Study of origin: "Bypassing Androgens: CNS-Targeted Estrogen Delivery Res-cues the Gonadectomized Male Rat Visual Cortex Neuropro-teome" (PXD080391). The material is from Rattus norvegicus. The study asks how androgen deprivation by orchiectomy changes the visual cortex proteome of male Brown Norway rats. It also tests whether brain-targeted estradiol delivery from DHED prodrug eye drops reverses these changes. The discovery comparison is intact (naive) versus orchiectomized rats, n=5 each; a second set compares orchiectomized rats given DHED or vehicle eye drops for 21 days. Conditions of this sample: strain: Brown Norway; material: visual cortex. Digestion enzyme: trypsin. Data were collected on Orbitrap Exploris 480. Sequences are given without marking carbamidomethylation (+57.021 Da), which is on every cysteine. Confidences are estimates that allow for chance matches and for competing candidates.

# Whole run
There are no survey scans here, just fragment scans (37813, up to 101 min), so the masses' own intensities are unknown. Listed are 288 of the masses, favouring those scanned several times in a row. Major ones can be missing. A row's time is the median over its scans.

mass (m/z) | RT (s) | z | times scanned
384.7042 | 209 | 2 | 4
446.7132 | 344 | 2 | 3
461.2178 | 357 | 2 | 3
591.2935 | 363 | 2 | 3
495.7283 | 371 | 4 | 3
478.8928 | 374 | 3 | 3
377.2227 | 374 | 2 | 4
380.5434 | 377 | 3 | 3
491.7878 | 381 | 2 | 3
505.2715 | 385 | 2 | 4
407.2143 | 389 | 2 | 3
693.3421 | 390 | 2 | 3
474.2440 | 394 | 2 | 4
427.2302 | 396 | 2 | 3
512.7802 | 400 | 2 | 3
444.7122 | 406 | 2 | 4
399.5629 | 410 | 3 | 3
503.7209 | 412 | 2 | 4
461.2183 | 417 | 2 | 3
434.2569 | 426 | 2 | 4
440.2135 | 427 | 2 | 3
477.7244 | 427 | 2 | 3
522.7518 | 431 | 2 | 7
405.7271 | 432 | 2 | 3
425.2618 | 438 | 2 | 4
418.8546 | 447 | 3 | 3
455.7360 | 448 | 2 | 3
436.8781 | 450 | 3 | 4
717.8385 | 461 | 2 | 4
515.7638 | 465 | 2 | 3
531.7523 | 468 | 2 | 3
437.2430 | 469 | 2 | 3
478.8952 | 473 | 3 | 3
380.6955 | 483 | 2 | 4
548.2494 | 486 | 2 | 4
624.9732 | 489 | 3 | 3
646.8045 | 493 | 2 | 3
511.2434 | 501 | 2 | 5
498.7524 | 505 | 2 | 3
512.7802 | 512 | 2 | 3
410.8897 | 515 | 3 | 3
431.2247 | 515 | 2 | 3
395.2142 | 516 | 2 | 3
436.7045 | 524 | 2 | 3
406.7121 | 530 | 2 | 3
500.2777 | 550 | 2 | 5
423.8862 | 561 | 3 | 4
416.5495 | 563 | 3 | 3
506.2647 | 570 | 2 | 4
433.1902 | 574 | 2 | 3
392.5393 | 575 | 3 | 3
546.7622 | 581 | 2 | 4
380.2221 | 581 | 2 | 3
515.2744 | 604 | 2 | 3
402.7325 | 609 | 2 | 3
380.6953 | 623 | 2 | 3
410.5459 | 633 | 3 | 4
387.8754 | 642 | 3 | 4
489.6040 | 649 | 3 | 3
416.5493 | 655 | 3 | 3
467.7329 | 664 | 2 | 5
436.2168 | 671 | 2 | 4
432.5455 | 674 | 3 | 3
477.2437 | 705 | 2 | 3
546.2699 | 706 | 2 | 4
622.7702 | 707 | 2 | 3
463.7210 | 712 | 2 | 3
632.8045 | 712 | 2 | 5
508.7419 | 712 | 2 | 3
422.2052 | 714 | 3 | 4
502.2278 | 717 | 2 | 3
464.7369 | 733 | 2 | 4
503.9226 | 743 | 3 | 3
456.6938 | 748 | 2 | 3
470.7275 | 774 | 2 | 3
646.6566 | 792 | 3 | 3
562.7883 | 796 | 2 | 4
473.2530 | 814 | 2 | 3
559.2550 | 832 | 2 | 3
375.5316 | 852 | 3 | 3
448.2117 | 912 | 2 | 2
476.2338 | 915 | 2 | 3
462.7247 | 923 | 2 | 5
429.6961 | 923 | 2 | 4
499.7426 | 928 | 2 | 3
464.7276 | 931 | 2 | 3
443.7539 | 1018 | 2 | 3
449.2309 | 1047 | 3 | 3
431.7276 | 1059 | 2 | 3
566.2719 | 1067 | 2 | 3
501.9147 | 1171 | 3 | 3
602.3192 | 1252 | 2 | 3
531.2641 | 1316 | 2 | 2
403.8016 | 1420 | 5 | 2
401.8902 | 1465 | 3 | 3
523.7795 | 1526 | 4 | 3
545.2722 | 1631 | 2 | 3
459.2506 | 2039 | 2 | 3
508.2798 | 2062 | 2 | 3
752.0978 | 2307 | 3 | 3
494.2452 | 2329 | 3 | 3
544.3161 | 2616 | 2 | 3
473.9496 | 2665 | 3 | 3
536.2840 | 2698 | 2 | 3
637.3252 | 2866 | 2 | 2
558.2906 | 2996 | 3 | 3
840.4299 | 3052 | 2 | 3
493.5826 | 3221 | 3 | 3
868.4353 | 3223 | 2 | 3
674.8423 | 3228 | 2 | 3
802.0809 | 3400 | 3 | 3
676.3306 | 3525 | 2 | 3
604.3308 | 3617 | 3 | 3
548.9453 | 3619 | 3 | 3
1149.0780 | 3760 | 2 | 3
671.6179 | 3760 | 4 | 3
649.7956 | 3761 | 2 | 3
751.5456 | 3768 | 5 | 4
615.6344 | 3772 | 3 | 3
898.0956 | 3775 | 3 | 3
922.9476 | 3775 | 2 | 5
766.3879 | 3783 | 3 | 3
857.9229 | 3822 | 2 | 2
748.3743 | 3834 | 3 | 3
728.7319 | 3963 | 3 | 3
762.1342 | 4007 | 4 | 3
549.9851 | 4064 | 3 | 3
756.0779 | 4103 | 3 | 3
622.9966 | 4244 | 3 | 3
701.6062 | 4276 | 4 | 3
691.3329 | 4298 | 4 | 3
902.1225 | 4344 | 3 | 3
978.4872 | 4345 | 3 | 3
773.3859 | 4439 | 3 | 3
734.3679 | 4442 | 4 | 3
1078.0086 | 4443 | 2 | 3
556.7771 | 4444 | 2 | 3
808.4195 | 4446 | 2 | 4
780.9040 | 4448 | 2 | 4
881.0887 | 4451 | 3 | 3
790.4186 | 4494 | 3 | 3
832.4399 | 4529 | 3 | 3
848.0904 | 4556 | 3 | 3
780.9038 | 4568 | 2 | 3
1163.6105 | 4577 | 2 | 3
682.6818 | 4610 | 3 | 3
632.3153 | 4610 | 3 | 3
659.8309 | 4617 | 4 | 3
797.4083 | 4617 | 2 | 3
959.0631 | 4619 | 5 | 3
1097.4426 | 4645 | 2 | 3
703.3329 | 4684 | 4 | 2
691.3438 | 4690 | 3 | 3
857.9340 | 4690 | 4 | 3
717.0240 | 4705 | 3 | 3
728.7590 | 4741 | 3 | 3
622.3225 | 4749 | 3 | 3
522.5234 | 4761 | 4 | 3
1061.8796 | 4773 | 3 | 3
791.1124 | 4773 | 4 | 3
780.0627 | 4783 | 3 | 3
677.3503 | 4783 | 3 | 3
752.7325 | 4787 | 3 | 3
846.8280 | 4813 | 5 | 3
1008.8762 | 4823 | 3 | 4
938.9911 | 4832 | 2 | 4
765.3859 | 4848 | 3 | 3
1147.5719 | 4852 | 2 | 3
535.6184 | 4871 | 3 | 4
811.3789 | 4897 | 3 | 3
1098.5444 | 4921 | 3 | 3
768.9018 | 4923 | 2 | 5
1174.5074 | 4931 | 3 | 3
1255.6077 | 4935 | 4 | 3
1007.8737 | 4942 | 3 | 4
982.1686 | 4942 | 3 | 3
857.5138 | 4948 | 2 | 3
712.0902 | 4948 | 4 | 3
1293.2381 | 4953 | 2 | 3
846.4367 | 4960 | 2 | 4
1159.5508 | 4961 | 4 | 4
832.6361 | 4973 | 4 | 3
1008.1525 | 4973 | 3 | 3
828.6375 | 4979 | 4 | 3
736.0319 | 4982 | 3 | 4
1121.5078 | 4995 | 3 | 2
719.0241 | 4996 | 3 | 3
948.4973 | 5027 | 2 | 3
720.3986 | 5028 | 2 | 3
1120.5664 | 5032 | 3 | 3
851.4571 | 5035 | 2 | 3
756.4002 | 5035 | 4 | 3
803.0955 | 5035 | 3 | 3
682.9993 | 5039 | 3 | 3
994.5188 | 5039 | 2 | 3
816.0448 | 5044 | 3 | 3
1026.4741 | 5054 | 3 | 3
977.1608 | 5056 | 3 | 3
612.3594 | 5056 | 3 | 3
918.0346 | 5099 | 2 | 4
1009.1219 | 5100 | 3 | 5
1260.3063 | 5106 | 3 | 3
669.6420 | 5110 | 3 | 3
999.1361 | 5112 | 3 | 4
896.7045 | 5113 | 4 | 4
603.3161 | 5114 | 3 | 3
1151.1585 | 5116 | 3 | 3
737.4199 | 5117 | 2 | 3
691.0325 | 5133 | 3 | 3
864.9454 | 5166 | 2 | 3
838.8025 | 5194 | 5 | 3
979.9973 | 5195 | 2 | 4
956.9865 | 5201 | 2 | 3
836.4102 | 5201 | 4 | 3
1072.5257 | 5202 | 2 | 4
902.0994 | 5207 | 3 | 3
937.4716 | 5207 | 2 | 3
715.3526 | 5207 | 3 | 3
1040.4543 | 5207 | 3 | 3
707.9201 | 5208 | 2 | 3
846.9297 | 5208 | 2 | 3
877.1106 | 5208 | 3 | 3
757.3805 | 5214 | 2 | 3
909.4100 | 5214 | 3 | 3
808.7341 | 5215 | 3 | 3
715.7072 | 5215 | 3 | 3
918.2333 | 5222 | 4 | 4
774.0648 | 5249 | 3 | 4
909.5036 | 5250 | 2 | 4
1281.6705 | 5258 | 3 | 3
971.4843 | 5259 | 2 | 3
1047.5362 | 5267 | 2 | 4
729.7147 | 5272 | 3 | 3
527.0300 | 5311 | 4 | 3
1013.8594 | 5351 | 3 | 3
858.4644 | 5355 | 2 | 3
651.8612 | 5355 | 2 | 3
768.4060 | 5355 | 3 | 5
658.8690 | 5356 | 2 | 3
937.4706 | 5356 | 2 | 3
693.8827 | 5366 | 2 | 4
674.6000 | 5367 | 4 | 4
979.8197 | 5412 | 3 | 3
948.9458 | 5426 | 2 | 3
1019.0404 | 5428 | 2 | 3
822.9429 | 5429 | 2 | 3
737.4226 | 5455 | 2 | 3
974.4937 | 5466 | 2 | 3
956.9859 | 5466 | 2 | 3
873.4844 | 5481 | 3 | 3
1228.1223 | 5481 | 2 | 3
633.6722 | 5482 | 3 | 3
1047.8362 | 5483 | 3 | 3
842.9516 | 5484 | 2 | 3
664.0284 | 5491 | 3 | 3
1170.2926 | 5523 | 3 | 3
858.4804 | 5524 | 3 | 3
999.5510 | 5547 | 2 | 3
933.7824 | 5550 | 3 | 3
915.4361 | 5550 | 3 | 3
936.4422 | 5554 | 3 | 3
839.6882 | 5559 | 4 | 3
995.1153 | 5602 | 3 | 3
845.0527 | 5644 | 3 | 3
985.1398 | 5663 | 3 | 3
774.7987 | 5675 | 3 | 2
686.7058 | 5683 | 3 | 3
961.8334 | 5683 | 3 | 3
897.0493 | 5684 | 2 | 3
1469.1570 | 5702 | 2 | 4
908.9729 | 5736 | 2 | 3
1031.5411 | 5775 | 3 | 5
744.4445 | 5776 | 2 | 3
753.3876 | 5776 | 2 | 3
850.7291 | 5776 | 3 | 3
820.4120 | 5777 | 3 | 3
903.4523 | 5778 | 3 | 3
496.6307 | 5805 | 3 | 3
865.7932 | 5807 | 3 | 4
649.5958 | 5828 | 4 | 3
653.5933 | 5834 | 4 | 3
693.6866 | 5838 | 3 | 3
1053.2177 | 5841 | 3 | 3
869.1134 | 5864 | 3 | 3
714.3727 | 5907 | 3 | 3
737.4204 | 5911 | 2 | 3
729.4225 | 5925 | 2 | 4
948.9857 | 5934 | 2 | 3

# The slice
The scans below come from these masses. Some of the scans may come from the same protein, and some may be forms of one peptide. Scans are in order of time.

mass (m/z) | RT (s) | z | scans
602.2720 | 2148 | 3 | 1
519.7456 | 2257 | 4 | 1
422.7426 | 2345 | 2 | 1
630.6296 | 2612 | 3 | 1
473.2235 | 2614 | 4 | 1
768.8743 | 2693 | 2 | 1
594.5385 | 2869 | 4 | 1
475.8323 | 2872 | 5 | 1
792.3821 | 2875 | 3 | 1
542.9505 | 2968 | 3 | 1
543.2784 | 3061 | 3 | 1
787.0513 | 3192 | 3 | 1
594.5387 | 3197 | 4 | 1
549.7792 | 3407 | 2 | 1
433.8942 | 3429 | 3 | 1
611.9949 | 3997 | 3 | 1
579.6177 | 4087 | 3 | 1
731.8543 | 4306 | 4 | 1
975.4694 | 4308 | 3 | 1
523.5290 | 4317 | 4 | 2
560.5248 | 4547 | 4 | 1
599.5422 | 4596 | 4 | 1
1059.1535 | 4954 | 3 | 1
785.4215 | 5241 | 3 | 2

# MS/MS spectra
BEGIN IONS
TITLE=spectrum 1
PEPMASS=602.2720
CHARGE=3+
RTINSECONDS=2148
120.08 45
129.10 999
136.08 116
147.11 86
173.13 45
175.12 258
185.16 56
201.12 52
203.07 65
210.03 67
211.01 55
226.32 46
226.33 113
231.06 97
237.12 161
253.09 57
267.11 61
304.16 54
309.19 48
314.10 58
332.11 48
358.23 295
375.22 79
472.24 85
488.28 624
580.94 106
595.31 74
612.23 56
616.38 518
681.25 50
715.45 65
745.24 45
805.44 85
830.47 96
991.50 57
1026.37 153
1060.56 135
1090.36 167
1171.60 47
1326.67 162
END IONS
Marked peaks:
* 175.12 = y1
* 203.07 = a2
* 231.06 = b2
* 267.11 = int HE
* 314.10 = b3-18
* 332.11 = b3
* 358.23 = y6^2
* 472.24 = int EDVK
* 488.28 = y4
* 580.94 = p-64^3
* 595.31 = y10^2
* 616.38 = y5
* 681.25 = b6-64
* 715.45 = y6
* 745.24 = b6
* 830.47 = y7
* 1026.37 = b9-64
* 1060.56 = y9
* 1090.36 = b9
* 1171.60 = y10-18
* 1326.67 = y11
Match: DDTM(+15.99)HETEDVKEAIR
How sure: confident
Protein: Cytochrome b-c1 complex subunit 7 (Uqcrb, K3W4V0)

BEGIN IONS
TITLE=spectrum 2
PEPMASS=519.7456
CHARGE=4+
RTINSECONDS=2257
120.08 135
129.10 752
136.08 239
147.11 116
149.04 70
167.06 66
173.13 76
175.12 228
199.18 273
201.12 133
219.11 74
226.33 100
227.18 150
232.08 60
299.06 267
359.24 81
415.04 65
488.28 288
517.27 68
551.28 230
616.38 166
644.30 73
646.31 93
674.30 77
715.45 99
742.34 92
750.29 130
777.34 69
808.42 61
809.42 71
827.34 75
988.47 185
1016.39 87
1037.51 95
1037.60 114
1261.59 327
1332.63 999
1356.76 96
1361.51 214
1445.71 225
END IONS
Compared with scan 1, this peptide measures about 271.16 Da heavier. Recurring here: scan 1's y1, y4, y5 and y6. Moved by the same mass: that scan's b6 to 1016.39 (b8 here), b9 to 1361.51 (b11 here).
Marked peaks:
* 175.12 = y1
* 359.24 = y3
* 488.28 = y4
* 616.38 = y5
* 715.45 = y6
* 750.29 = b6
* 1016.39 = b8
* 1361.51 = b11
Match: MRDDTMHETEDVKEAIR
How sure: probable
Protein: Cytochrome b-c1 complex subunit 7 (Uqcrb, K3W4V0)
Apparently also in the isolation window: LLACIASRPGQCGR (3+, m/z 520.27): b2 227.18, y6 674.30, y9 988.47, y11 1261.59, y12 1332.63, y13 1445.71

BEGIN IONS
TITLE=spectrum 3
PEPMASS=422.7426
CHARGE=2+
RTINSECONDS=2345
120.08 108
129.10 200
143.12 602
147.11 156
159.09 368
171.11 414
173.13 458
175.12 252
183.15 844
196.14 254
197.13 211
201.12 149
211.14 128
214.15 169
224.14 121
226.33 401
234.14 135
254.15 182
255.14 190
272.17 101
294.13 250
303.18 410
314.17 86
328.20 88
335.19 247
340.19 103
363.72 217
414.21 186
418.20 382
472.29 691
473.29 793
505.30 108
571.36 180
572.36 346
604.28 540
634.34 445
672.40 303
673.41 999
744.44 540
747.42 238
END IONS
Marked peaks:
* 129.10 = y1-18
* 147.11 = y1
* 183.15 = a2
* 211.14 = b2
* 234.14 = y2
* 335.19 = y3
* 340.19 = b3
* 505.30 = y5
* 634.34 = y6
Match: IPEGLTSK
How sure: probable
Protein: Zinc finger FYVE domain-containing protein 16 (Zfyve16, D4ADF6)

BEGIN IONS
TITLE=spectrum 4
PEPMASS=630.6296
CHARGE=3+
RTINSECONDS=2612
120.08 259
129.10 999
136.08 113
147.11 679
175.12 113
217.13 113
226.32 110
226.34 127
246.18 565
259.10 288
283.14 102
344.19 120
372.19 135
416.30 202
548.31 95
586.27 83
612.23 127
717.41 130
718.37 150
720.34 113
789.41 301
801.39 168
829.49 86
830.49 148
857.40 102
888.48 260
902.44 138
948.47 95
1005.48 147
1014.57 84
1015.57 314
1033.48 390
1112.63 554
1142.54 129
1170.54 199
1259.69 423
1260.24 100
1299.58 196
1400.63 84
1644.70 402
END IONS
Marked peaks:
* 129.10 = y1-18
* 147.11 = y1
* 246.18 = y2
* 720.34 = y6
* 801.39 = b7
* 857.40 = y7
* 902.44 = b8
* 1005.48 = a9
* 1033.48 = b9
* 1142.54 = a10
* 1170.54 = b10
* 1299.58 = b11
* 1400.63 = b12
* 1644.70 = b14
Match: LGLMRDDTMHETEDVK
How sure: confident
Protein: Cytochrome b-c1 complex subunit 7 (Uqcrb, K3W4V0)

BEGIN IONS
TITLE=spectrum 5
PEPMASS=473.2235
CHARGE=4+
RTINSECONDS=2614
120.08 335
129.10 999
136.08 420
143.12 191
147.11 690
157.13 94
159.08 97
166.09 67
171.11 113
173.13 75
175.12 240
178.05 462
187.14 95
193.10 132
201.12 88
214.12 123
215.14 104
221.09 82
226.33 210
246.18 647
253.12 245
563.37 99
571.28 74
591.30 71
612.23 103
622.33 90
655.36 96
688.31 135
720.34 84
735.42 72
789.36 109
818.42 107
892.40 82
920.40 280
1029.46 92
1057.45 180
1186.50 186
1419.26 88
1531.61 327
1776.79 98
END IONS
Same neutral mass as scan 4, in a different charge state and at about the same time. The peaks in common include scan 4's y1, y2 and y6.
Marked peaks:
* 129.10 = y1-18
* 143.12 = a2
* 147.11 = y1
* 171.11 = b2
* 246.18 = y2
* 591.30 = y5
* 720.34 = y6
* 1186.50 = y10-18
* 1776.79 = y15
Match: LGLMRDDTMHETEDVK
How sure: probable
Protein: Cytochrome b-c1 complex subunit 7 (Uqcrb, K3W4V0)

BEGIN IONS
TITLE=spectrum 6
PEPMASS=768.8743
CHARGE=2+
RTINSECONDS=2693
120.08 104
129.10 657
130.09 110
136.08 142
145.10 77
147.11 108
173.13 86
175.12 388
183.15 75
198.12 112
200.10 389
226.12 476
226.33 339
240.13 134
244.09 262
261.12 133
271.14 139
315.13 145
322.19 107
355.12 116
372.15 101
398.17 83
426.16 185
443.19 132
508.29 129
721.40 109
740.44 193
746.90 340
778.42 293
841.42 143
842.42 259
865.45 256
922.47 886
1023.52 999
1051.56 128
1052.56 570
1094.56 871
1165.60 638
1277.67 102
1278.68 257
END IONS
Marked peaks:
* 120.08 = Imm-F
* 175.12 = y1
* 200.10 = int AQ
* 244.09 = b3
* 271.14 = int AQA
* 315.13 = int DAQ
* 322.19 = y2
* 355.12 = b4-17
* 372.15 = b4
* 426.16 = b5-17
* 443.19 = b5
* 508.29 = y4
* 721.40 = y7
* 778.42 = y8
* 865.45 = y9
* 922.47 = y10
* 1023.52 = y11
* 1094.56 = y12
* 1165.60 = y13
Match: GDAQAATGSGGGVSVFR
How sure: confident
Protein: Kelch repeat and BTB domain containing 11 (Kbtbd11, D4A5J1)

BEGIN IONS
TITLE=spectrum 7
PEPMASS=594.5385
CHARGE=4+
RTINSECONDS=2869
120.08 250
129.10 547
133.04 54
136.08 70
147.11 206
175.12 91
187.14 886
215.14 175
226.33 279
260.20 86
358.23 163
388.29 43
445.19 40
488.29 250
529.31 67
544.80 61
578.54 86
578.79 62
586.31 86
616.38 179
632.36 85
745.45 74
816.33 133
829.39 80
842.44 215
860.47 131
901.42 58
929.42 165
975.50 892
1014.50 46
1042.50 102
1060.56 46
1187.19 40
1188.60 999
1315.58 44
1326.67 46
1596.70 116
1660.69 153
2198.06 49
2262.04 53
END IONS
Marked peaks:
* 175.12 = y1
* 358.23 = y6^2
* 488.29 = y4
* 578.54 = p-64^4
* 578.79 = p-64^4 13C
* 616.38 = y5
* 1060.56 = y9
* 1315.58 = b11
* 1326.67 = y11
* 1596.70 = b14-64
* 1660.69 = b14
* 2198.06 = y19-64
* 2262.04 = y19
Match: LGLMRDDTM(+15.99)HETEDVKEAIR
How sure: possible
Alternatives: LGLM(+15.99)RDDTMHETEDVKEAIR (possible)
Protein: Cytochrome b-c1 complex subunit 7 (Uqcrb, K3W4V0)
Apparently also in the isolation window: TIDDLEDKLK (2+, m/z 595.32): y1 147.11, b2 215.14, y2 260.20, y3 388.29, b4 445.19, y5 632.36, y6 745.45, y7 860.47, y8 975.50

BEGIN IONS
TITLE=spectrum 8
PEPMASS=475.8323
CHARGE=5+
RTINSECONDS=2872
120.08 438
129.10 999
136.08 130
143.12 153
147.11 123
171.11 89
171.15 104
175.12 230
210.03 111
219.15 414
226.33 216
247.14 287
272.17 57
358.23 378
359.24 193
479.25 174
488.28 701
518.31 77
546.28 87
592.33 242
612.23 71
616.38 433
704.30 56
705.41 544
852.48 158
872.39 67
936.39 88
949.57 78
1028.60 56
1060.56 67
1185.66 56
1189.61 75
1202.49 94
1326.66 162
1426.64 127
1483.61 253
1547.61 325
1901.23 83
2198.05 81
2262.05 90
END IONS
Relative to scan 1, the neutral mass is about 570.33 Da heavier. The peaks in common include that scan's y1, y4, y5, y6^2, y9 and y11.
Marked peaks:
* 143.12 = a2
* 171.11 = b2
* 175.12 = y1
* 358.23 = y6^2
* 359.24 = y3
* 488.28 = y4
* 616.38 = y5
* 1060.56 = y9
* 1189.61 = y10
* 1326.66 = y11
* 2198.05 = y19-64
* 2262.05 = y19
Match: LGLM(+15.99)RDDTMHETEDVKEAIR
How sure: possible
Alternatives: LGLMRDDTM(+15.99)HETEDVKEAIR (possible)
Protein: Cytochrome b-c1 complex subunit 7 (Uqcrb, K3W4V0)
Apparently also in the isolation window: VFLISASSK (2+, m/z 476.28): y1 147.11, b2 247.14, y5 479.25, y6 592.33, y7 705.41, y8 852.48

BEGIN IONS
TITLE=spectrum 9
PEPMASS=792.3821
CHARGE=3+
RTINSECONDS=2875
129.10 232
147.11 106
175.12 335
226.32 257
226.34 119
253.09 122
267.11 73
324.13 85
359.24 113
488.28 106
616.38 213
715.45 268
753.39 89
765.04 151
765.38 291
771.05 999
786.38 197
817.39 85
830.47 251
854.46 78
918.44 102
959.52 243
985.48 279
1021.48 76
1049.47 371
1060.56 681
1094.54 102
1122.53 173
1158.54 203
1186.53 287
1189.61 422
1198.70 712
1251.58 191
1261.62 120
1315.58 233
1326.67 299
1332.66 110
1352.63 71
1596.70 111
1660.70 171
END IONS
Against scan 1, this peptide measures about 570.33 Da heavier. Recurring here: scan 1's y1, y4, y5, y6, y7, y9 and y11. Shifted by that mass: that scan's b6 to 1315.58 (b11 here), b9 to 1660.70 (b14 here).
Marked peaks:
* 175.12 = y1
* 267.11 = int HE
* 359.24 = y3
* 488.28 = y4
* 616.38 = y5
* 715.45 = y6
* 753.39 = b7-64
* 771.05 = p-64^3
* 786.38 = p-18^3
* 817.39 = b7
* 830.47 = y7
* 918.44 = b8
* 959.52 = y8
* 985.48 = b9-64
* 1021.48 = a9
* 1049.47 = b9
* 1060.56 = y9
* 1122.53 = b10-64
* 1158.54 = a10
* 1186.53 = b10
* 1189.61 = y10
* 1251.58 = b11-64
* 1315.58 = b11
* 1326.67 = y11
* 1352.63 = b12-64
* 1596.70 = b14-64
* 1660.70 = b14
Match: LGLM(+15.99)RDDTMHETEDVKEAIR
How sure: confident
Protein: Cytochrome b-c1 complex subunit 7 (Uqcrb, K3W4V0)

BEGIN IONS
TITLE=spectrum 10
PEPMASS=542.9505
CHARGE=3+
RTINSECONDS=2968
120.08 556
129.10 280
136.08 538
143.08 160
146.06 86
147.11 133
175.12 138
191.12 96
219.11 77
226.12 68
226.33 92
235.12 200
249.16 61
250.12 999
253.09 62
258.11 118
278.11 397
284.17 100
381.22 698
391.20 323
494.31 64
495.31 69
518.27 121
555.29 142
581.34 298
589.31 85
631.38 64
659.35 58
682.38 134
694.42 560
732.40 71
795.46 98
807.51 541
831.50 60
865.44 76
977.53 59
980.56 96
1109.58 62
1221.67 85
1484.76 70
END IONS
Marked peaks:
* 120.08 = Imm-F
* 143.08 = b2
* 175.12 = y1
* 258.11 = b3
* 555.29 = y10^2
* 682.38 = y6
* 795.46 = y7
* 977.53 = y9-17
* 1109.58 = y10
* 1484.76 = y13
Match: AADFIDQALAHKNGR
How sure: probable
Protein: Dual specificity protein phosphatase (Dusp3, A0ABK0LDS2)
Apparently also in the isolation window: NYLLSLPHK (2+, m/z 542.81): y1 147.11, b2 278.11, y2 284.17, y3 381.22, b3 391.20, y4 494.31, y5 581.34, y6 694.42, y7 807.51

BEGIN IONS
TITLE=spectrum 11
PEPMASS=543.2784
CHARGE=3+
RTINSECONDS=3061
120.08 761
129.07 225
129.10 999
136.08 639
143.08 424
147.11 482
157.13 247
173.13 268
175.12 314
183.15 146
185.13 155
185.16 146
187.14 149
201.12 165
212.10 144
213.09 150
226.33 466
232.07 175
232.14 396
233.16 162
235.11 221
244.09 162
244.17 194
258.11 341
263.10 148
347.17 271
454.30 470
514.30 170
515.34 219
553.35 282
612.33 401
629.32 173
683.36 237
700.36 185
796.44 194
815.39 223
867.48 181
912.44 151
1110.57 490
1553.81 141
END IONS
Relative to scan 10, this peptide measures about 0.98 Da heavier. The peaks in common include that scan's b2, b3 and y1. Moved by the same mass: scan 10's y6 to 683.36, y7 to 796.44, y10 to 1110.57.
Marked peaks:
* 120.08 = Imm-F
* 143.08 = b2
* 175.12 = y1
* 232.14 = y2
* 258.11 = b3
* 347.17 = y3
* 612.33 = y5
* 683.36 = y6
* 796.44 = y7
* 867.48 = y8
* 1110.57 = y10
Match: AADFIDQALAHKN(+0.98)GR
How sure: confident
Protein: Dual specificity protein phosphatase (Dusp3, A0ABK0LDS2)

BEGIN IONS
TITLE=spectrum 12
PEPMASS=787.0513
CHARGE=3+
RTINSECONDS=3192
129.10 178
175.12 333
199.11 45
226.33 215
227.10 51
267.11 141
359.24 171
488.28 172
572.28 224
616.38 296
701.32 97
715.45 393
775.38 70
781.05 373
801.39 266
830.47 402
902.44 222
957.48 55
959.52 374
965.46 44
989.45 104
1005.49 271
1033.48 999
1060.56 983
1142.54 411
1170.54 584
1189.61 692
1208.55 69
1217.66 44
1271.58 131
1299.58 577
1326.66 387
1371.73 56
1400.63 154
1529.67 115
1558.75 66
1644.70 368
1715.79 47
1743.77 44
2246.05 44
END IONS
Compared with scan 9, the neutral mass is about 15.99 Da lighter. The peaks in common include that scan's y4, y5, y6, y7, y8, y9, y10 and y11. Shifted by that mass: that scan's b7 to 801.39, b8 to 902.44, b9 to 1033.48, b10 to 1170.54, b11 to 1299.58.
Marked peaks:
* 175.12 = y1
* 267.11 = int HE
* 359.24 = y3
* 488.28 = y4
* 616.38 = y5
* 715.45 = y6
* 781.05 = p-18^3
* 801.39 = b7
* 830.47 = y7
* 902.44 = b8
* 959.52 = y8
* 1005.49 = a9
* 1033.48 = b9
* 1060.56 = y9
* 1142.54 = a10
* 1170.54 = b10
* 1189.61 = y10
* 1271.58 = a11
* 1299.58 = b11
* 1326.66 = y11
* 1400.63 = b12
* 1529.67 = b13
* 1558.75 = y13
* 1644.70 = b14
* 1743.77 = b15
* 2246.05 = y19
Match: LGLMRDDTMHETEDVKEAIR
How sure: confident
Protein: Cytochrome b-c1 complex subunit 7 (Uqcrb, K3W4V0)

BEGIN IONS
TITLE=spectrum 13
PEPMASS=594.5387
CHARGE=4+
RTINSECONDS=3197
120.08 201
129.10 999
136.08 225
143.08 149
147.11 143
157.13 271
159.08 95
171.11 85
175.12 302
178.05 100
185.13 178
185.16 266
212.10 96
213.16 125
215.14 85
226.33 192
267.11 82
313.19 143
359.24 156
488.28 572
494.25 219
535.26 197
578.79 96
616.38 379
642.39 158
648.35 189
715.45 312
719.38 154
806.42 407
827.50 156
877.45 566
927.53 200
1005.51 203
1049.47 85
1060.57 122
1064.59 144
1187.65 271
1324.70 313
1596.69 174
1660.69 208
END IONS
Same neutral mass as scan 9, in a different charge state, but 5 min later. A modification may sit on another residue here, which would move the fragments between the two sites. Shared peaks include that scan's b9, b14, y1, y3, y4, y5, y6 and y9.
Marked peaks:
* 171.11 = b2
* 175.12 = y1
* 359.24 = y3
* 488.28 = y4
* 616.38 = y5
* 715.45 = y6
* 1049.47 = b9
* 1060.57 = y9
* 1596.69 = b14-64
* 1660.69 = b14
Match: LGLMRDDTM(+15.99)HETEDVKEAIR
How sure: possible
Alternatives: LGLM(+15.99)RDDTMHETEDVKEAIR (unlikely)
Protein: Cytochrome b-c1 complex subunit 7 (Uqcrb, K3W4V0)
Apparently also in the isolation window: AASAGVPYHGEVPVSLAR (3+, m/z 594.32): b2 143.08, y6 642.39, y9 927.53, y10 1064.59, y12 1324.70

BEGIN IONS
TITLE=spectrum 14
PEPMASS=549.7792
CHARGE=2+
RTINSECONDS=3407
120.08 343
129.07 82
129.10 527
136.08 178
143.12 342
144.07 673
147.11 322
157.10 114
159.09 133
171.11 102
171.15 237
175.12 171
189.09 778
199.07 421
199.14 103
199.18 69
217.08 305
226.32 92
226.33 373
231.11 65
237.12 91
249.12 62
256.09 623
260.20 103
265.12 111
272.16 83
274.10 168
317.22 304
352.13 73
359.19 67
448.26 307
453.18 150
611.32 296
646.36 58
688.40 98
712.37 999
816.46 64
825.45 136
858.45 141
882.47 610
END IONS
Marked peaks:
* 129.10 = y1-18
* 136.08 = Imm-Y
* 143.12 = int GI-28
* 147.11 = y1
* 171.11 = int GI
* 189.09 = a2
* 199.07 = b2-18
* 217.08 = b2
* 237.12 = int TY-28
* 256.09 = b3-18
* 260.20 = y2
* 265.12 = int TY
* 272.16 = int TGI
* 274.10 = b3
* 317.22 = y3
* 352.13 = int YMG
* 448.26 = y4
* 453.18 = int TYMG
* 611.32 = y5
* 712.37 = y6
* 825.45 = y7
* 882.47 = y8
Match: DTGITYMGIK
How sure: confident
Protein: Dual specificity protein phosphatase (Dusp3, A0ABK0LDS2)

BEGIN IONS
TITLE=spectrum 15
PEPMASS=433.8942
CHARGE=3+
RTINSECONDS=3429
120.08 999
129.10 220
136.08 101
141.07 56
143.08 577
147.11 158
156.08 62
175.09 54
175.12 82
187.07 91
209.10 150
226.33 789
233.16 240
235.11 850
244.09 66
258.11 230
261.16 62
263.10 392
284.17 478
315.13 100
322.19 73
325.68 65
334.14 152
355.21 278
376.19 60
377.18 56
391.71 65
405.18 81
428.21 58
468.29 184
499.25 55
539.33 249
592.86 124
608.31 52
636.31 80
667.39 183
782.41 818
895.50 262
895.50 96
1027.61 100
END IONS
Against scan 10, the neutral mass is about 327.17 Da lighter. Recurring here: that scan's b2 and b3. Shifted by that mass, divided by the ion's charge: scan 10's y6 to 355.21 (y3 here), y7 to 468.29 (y4 here), y10 to 782.41 (y7 here), y10^2 to 391.71 (y7^2 here).
Marked peaks:
* 120.08 = Imm-F
* 129.10 = y1-18
* 143.08 = b2
* 147.11 = y1
* 187.07 = int AD
* 209.10 = int AH
* 233.16 = int FI-28
* 235.11 = int DF-28
* 244.09 = int DQ
* 258.11 = b3
* 261.16 = int FI
* 263.10 = int DF
* 284.17 = y2
* 315.13 = int DQA
* 322.19 = int LAH
* 325.68 = y6-17^2
* 334.14 = int ADF
* 355.21 = y3
* 376.19 = int DFI
* 377.18 = a4
* 391.71 = y7^2
* 405.18 = b4
* 428.21 = int IDQA
* 468.29 = y4
* 539.33 = y5
* 667.39 = y6
* 782.41 = y7
* 895.50 = y8
Match: AADFIDQALAHK
How sure: confident
Protein: Dual specificity protein phosphatase (Dusp3, A0ABK0LDS2)

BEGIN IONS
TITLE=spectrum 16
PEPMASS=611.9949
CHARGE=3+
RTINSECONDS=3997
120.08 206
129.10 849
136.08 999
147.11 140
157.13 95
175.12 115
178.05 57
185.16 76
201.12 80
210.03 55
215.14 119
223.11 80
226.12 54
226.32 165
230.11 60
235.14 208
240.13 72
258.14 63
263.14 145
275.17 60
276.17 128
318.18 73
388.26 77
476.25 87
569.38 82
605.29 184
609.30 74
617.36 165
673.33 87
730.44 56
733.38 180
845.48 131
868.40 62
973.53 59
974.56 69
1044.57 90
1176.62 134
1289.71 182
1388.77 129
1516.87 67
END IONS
Marked peaks:
* 129.10 = y1-18
* 136.08 = Imm-Y
* 147.11 = y1
* 235.14 = a2
* 258.14 = y2-17
* 263.14 = b2
* 275.17 = y2
* 388.26 = y3
* 617.36 = y5
* 673.33 = b7-18
* 730.44 = y6
* 845.48 = y7
* 973.53 = y8
* 1044.57 = y9
Match: VYVGNASVAQDITQLQK
How sure: confident
Protein: Dual specificity protein phosphatase (Dusp3, A0ABK0LDS2)

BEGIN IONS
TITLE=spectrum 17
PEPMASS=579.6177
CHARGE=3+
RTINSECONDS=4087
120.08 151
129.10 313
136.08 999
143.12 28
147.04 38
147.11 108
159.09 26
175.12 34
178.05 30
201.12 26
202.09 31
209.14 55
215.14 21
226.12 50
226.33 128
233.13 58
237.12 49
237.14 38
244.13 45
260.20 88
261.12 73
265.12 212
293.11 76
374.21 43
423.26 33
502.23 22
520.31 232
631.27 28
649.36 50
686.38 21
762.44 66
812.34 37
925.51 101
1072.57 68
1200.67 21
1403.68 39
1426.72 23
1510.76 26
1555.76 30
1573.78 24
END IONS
Marked peaks:
* 120.08 = Imm-F
* 129.10 = y1-18
* 136.08 = Imm-Y
* 147.11 = y1
* 233.13 = int PY-28
* 244.13 = int DK
* 260.20 = y2
* 261.12 = int PY
* 265.12 = a2
* 293.11 = b2
* 374.21 = int PYL
* 423.26 = y3
* 520.31 = y4
* 649.36 = y5
* 762.44 = y6
* 812.34 = b6
* 925.51 = y7
* 1072.57 = y8
* 1200.67 = y9
* 1426.72 = y11-18
* 1555.76 = y12-18
* 1573.78 = y12
Match: YEEDKFYLEPYLK
How sure: confident
Protein: Cytochrome b-c1 complex subunit 7 (Uqcrb, K3W4V0)

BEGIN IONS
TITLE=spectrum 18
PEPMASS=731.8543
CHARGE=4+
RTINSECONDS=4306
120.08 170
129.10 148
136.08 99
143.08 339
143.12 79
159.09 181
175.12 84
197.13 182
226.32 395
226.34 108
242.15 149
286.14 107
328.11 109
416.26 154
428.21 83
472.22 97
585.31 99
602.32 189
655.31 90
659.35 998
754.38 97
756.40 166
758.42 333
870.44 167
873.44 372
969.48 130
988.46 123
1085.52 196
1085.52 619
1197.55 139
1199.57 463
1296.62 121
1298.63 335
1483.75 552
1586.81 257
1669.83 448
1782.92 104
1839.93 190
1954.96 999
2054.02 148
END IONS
Marked peaks:
* 120.08 = Imm-F
* 136.08 = Imm-Y
* 159.09 = Imm-W
* 175.12 = y1
* 655.31 = b6
* 754.38 = b7
* 1199.57 = y19^2
* 1586.81 = y13
Match: ARPSDQVFCYNPVTDCWSTVRPLR
How sure: possible
Protein: Kelch repeat and BTB domain containing 11 (Kbtbd11, D4A5J1), if the peptide is right

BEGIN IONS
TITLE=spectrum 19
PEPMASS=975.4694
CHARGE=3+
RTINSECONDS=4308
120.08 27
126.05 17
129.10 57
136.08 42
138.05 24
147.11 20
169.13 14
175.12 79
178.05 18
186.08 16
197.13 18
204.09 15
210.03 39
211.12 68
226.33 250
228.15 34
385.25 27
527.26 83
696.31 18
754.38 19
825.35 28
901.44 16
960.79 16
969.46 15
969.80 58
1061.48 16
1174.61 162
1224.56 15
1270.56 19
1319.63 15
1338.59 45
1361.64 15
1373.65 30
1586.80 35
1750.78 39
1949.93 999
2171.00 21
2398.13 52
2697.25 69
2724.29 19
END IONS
Marked peaks:
* 120.08 = Imm-F
* 136.08 = Imm-Y
* 175.12 = y1
* 211.12 = b2-17
* 228.15 = b2
* 385.25 = y3
* 527.26 = b5
* 754.38 = b7
* 901.44 = b8
* 969.46 = p-18^3
* 969.80 = p-17^3
* 1061.48 = b9
* 1174.61 = y9
* 1270.56 = b21^2
* 1338.59 = b11
* 1373.65 = y11-17
* 1586.80 = y13
* 1750.78 = b15
* 2171.00 = y17
* 2398.13 = y19
* 2697.25 = y22
Match: ARPSDQVFCYNPVTDCWSTVRPLR
How sure: probable
Protein: Kelch repeat and BTB domain containing 11 (Kbtbd11, D4A5J1)

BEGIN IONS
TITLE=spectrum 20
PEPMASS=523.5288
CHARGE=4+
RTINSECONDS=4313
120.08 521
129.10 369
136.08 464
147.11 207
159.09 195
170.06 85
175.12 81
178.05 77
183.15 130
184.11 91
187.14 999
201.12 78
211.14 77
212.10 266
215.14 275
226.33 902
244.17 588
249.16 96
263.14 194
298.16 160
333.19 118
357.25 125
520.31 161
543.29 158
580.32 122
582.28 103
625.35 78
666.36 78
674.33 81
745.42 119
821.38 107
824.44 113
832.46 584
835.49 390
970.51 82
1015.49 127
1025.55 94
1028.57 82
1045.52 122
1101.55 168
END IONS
Marked peaks:
* 129.10 = y1-18
* 136.08 = Imm-Y
* 147.11 = y1
* 159.09 = Imm-W
* 244.17 = y2
* 298.16 = b2-17
* 357.25 = y3
* 520.31 = y4
* 970.51 = b8
* 1101.55 = b9
Match: WKDSLRPSMIDELYLPK
How sure: probable
Protein: Serine protease inhibitor A3N (Serpina3n, P09006)

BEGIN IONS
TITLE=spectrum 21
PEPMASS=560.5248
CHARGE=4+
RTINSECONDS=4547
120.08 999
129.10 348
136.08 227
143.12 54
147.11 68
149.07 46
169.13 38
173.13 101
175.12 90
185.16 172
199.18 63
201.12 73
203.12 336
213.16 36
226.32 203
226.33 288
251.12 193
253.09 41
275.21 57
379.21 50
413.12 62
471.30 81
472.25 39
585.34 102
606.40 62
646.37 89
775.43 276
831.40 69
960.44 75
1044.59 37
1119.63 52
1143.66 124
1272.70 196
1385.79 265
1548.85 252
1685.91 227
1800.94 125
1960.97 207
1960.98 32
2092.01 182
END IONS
Marked peaks:
* 120.08 = Imm-F
* 136.08 = Imm-Y
* 175.12 = y1
* 185.16 = int VL-28
* 213.16 = int VL
* 251.12 = a2
* 253.09 = int DH
* 379.21 = y3
* 413.12 = int CDH
* 472.25 = int PAVFG
* 646.37 = y6
* 1044.59 = y9
* 1143.66 = y10
* 1272.70 = y11
* 1385.79 = y12
* 1548.85 = y13
* 1685.91 = y14
* 1800.94 = y15
* 1960.97 = y16
* 2092.01 = y17
Match: FMCDHYLEVLREPAVFGR
How sure: confident
Protein: Kelch repeat and BTB domain containing 11 (Kbtbd11, D4A5J1)

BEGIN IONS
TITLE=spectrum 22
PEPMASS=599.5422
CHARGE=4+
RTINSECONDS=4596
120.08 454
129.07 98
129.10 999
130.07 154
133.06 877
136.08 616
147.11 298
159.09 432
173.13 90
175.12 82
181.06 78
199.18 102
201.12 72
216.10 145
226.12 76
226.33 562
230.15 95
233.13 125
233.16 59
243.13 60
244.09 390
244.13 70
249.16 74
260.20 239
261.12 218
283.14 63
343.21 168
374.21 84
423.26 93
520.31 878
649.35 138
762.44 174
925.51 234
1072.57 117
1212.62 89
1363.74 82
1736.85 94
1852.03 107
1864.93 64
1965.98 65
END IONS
Relative to scan 17, the neutral mass is about 658.31 Da heavier. Shared peaks include that scan's y1, y2, y3, y4, y5, y6, y7 and y8.
Marked peaks:
* 120.08 = Imm-F
* 129.10 = y1-18
* 136.08 = Imm-Y
* 147.11 = y1
* 159.09 = Imm-W
* 216.10 = a2
* 230.15 = int TK
* 233.13 = int PY-28
* 243.13 = int LE
* 244.09 = b2
* 244.13 = int DK
* 260.20 = y2
* 261.12 = int PY
* 374.21 = int PYL
* 423.26 = y3
* 520.31 = y4
* 649.35 = y5
* 762.44 = y6
* 925.51 = y7
* 1072.57 = y8
* 1736.85 = y13
* 1864.93 = y14
* 1965.98 = y15
Match: DQWTKYEEDKFYLEPYLK
How sure: confident
Protein: Cytochrome b-c1 complex subunit 7 (Uqcrb, K3W4V0)

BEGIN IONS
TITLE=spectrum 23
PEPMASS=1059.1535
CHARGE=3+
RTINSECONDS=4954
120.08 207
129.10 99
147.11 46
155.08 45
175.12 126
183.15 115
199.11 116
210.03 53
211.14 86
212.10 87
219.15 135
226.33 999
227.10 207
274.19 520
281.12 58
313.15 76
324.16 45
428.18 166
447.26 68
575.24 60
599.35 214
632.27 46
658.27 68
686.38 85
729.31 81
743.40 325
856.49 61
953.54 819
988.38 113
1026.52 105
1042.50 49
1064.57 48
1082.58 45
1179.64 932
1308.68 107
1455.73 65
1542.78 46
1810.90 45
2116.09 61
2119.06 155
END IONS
Marked peaks:
* 120.08 = Imm-F
* 155.08 = int GP
* 175.12 = y1
* 183.15 = int PL-28
* 199.11 = int EP-28
* 211.14 = int PL
* 212.10 = int GPG
* 219.15 = a2
* 227.10 = int EP
* 274.19 = y2
* 313.15 = int PSQ
* 324.16 = int PEP
* 428.18 = int PSQD
* 575.24 = int PGGSFE
* 599.35 = y5
* 658.27 = int PSQDTE
* 686.38 = y6
* 743.40 = y7
* 856.49 = y8
* 953.54 = y9
* 1064.57 = y10-18
* 1082.58 = y10
* 1179.64 = y11
* 1308.68 = y12
* 1542.78 = y14
* 1810.90 = y18
Match: FVPSQDTEAGSDMGPGGSFEPEPLGSPLDVR
How sure: probable
Protein: Kelch repeat and BTB domain containing 11 (Kbtbd11, D4A5J1)

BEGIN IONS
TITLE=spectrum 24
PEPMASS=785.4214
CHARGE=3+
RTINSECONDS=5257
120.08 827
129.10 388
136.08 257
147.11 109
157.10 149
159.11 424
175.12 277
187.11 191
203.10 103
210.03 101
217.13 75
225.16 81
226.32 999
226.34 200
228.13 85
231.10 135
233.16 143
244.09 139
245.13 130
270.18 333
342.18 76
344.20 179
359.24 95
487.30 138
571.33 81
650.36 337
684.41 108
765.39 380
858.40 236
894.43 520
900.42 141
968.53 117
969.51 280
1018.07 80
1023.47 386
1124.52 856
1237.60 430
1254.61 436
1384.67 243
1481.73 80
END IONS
Marked peaks:
* 120.08 = Imm-F
* 129.10 = a2
* 157.10 = b2
* 270.18 = b3
* 344.20 = int PFV
* 571.33 = int PFVLN
* 684.41 = int PFVLNL
* 900.42 = y9
* 969.51 = y18^2
* 1254.61 = y12
* 1481.73 = y14
Match: GVLFPFVLNLPEKPDRGEQGAA
How sure: probable
Protein: Kelch repeat and BTB domain containing 11 (Kbtbd11, D4A5J1)
Apparently also in the isolation window: SVNESLNNLFITEEDYQALR (3+, m/z 785.72): y1 175.12, b2 187.11, y3 359.24, y4 487.30, y5 650.36, y6 765.39, b8 858.40, y7 894.43, y8 1023.47, y9 1124.52, y10 1237.60, y11 1384.67

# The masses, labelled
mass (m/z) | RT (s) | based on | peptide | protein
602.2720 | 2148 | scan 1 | DDTM(+15.99)HETEDVKEAIR | Uqcrb
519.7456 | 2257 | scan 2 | MRDDTMHETEDVKEAIR | Uqcrb
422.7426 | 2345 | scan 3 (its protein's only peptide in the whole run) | IPEGLTSK | Zfyve16 (rests on one peptide)
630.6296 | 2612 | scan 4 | LGLMRDDTMHETEDVK | Uqcrb
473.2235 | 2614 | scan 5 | LGLMRDDTMHETEDVK | Uqcrb
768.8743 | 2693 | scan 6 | GDAQAATGSGGGVSVFR | Kbtbd11
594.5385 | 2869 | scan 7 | LGLMRDDTM(+15.99)HETEDVKEAIR (site uncertain) | Uqcrb
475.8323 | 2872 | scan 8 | LGLM(+15.99)RDDTMHETEDVKEAIR (site uncertain) | Uqcrb
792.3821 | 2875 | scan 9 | LGLM(+15.99)RDDTMHETEDVKEAIR | Uqcrb
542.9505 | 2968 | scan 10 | AADFIDQALAHKNGR | Dusp3
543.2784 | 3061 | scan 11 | AADFIDQALAHKN(+0.98)GR | Dusp3
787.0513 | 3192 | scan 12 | LGLMRDDTMHETEDVKEAIR | Uqcrb
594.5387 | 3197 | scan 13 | LGLMRDDTM(+15.99)HETEDVKEAIR (site uncertain) | Uqcrb
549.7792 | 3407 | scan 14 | DTGITYMGIK | Dusp3
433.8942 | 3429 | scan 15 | AADFIDQALAHK | Dusp3
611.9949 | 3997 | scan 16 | VYVGNASVAQDITQLQK | Dusp3
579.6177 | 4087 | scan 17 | YEEDKFYLEPYLK | Uqcrb
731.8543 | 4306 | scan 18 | ARPSDQVFCYNPVTDCWSTVRPLR (uncertain) | Kbtbd11, if the peptide is right
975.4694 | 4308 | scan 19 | ARPSDQVFCYNPVTDCWSTVRPLR | Kbtbd11
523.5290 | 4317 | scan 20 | WKDSLRPSMIDELYLPK | Serpina3n
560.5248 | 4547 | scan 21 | FMCDHYLEVLREPAVFGR | Kbtbd11
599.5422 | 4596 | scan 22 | DQWTKYEEDKFYLEPYLK | Uqcrb
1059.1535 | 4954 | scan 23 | FVPSQDTEAGSDMGPGGSFEPEPLGSPLDVR | Kbtbd11
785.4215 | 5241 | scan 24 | GVLFPFVLNLPEKPDRGEQGAA | Kbtbd11

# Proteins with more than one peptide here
- Scans 1, 2, 4, 5, 7, 8, 9, 12, 13, 17 and 22: 6 peptides of Cytochrome b-c1 complex subunit 7 (Uqcrb, K3W4V0). These scans cover residues 30-49 and 79-96 of its 111 residues.
- Scans 6, 19, 21, 23 and 24: 5 peptides of Kelch repeat and BTB domain containing 11 (Kbtbd11, D4A5J1). These scans cover residues 264-281, 382-405, 518-534 and 581-633 of its 633 residues. Scan 18 may belong here too.
- Scans 10, 11, 14, 15 and 16: 4 peptides of Dual specificity protein phosphatase (Dusp3, A0ABK0LDS2). These scans cover residues 63-79, 106-115 and 131-145 of its 212 residues.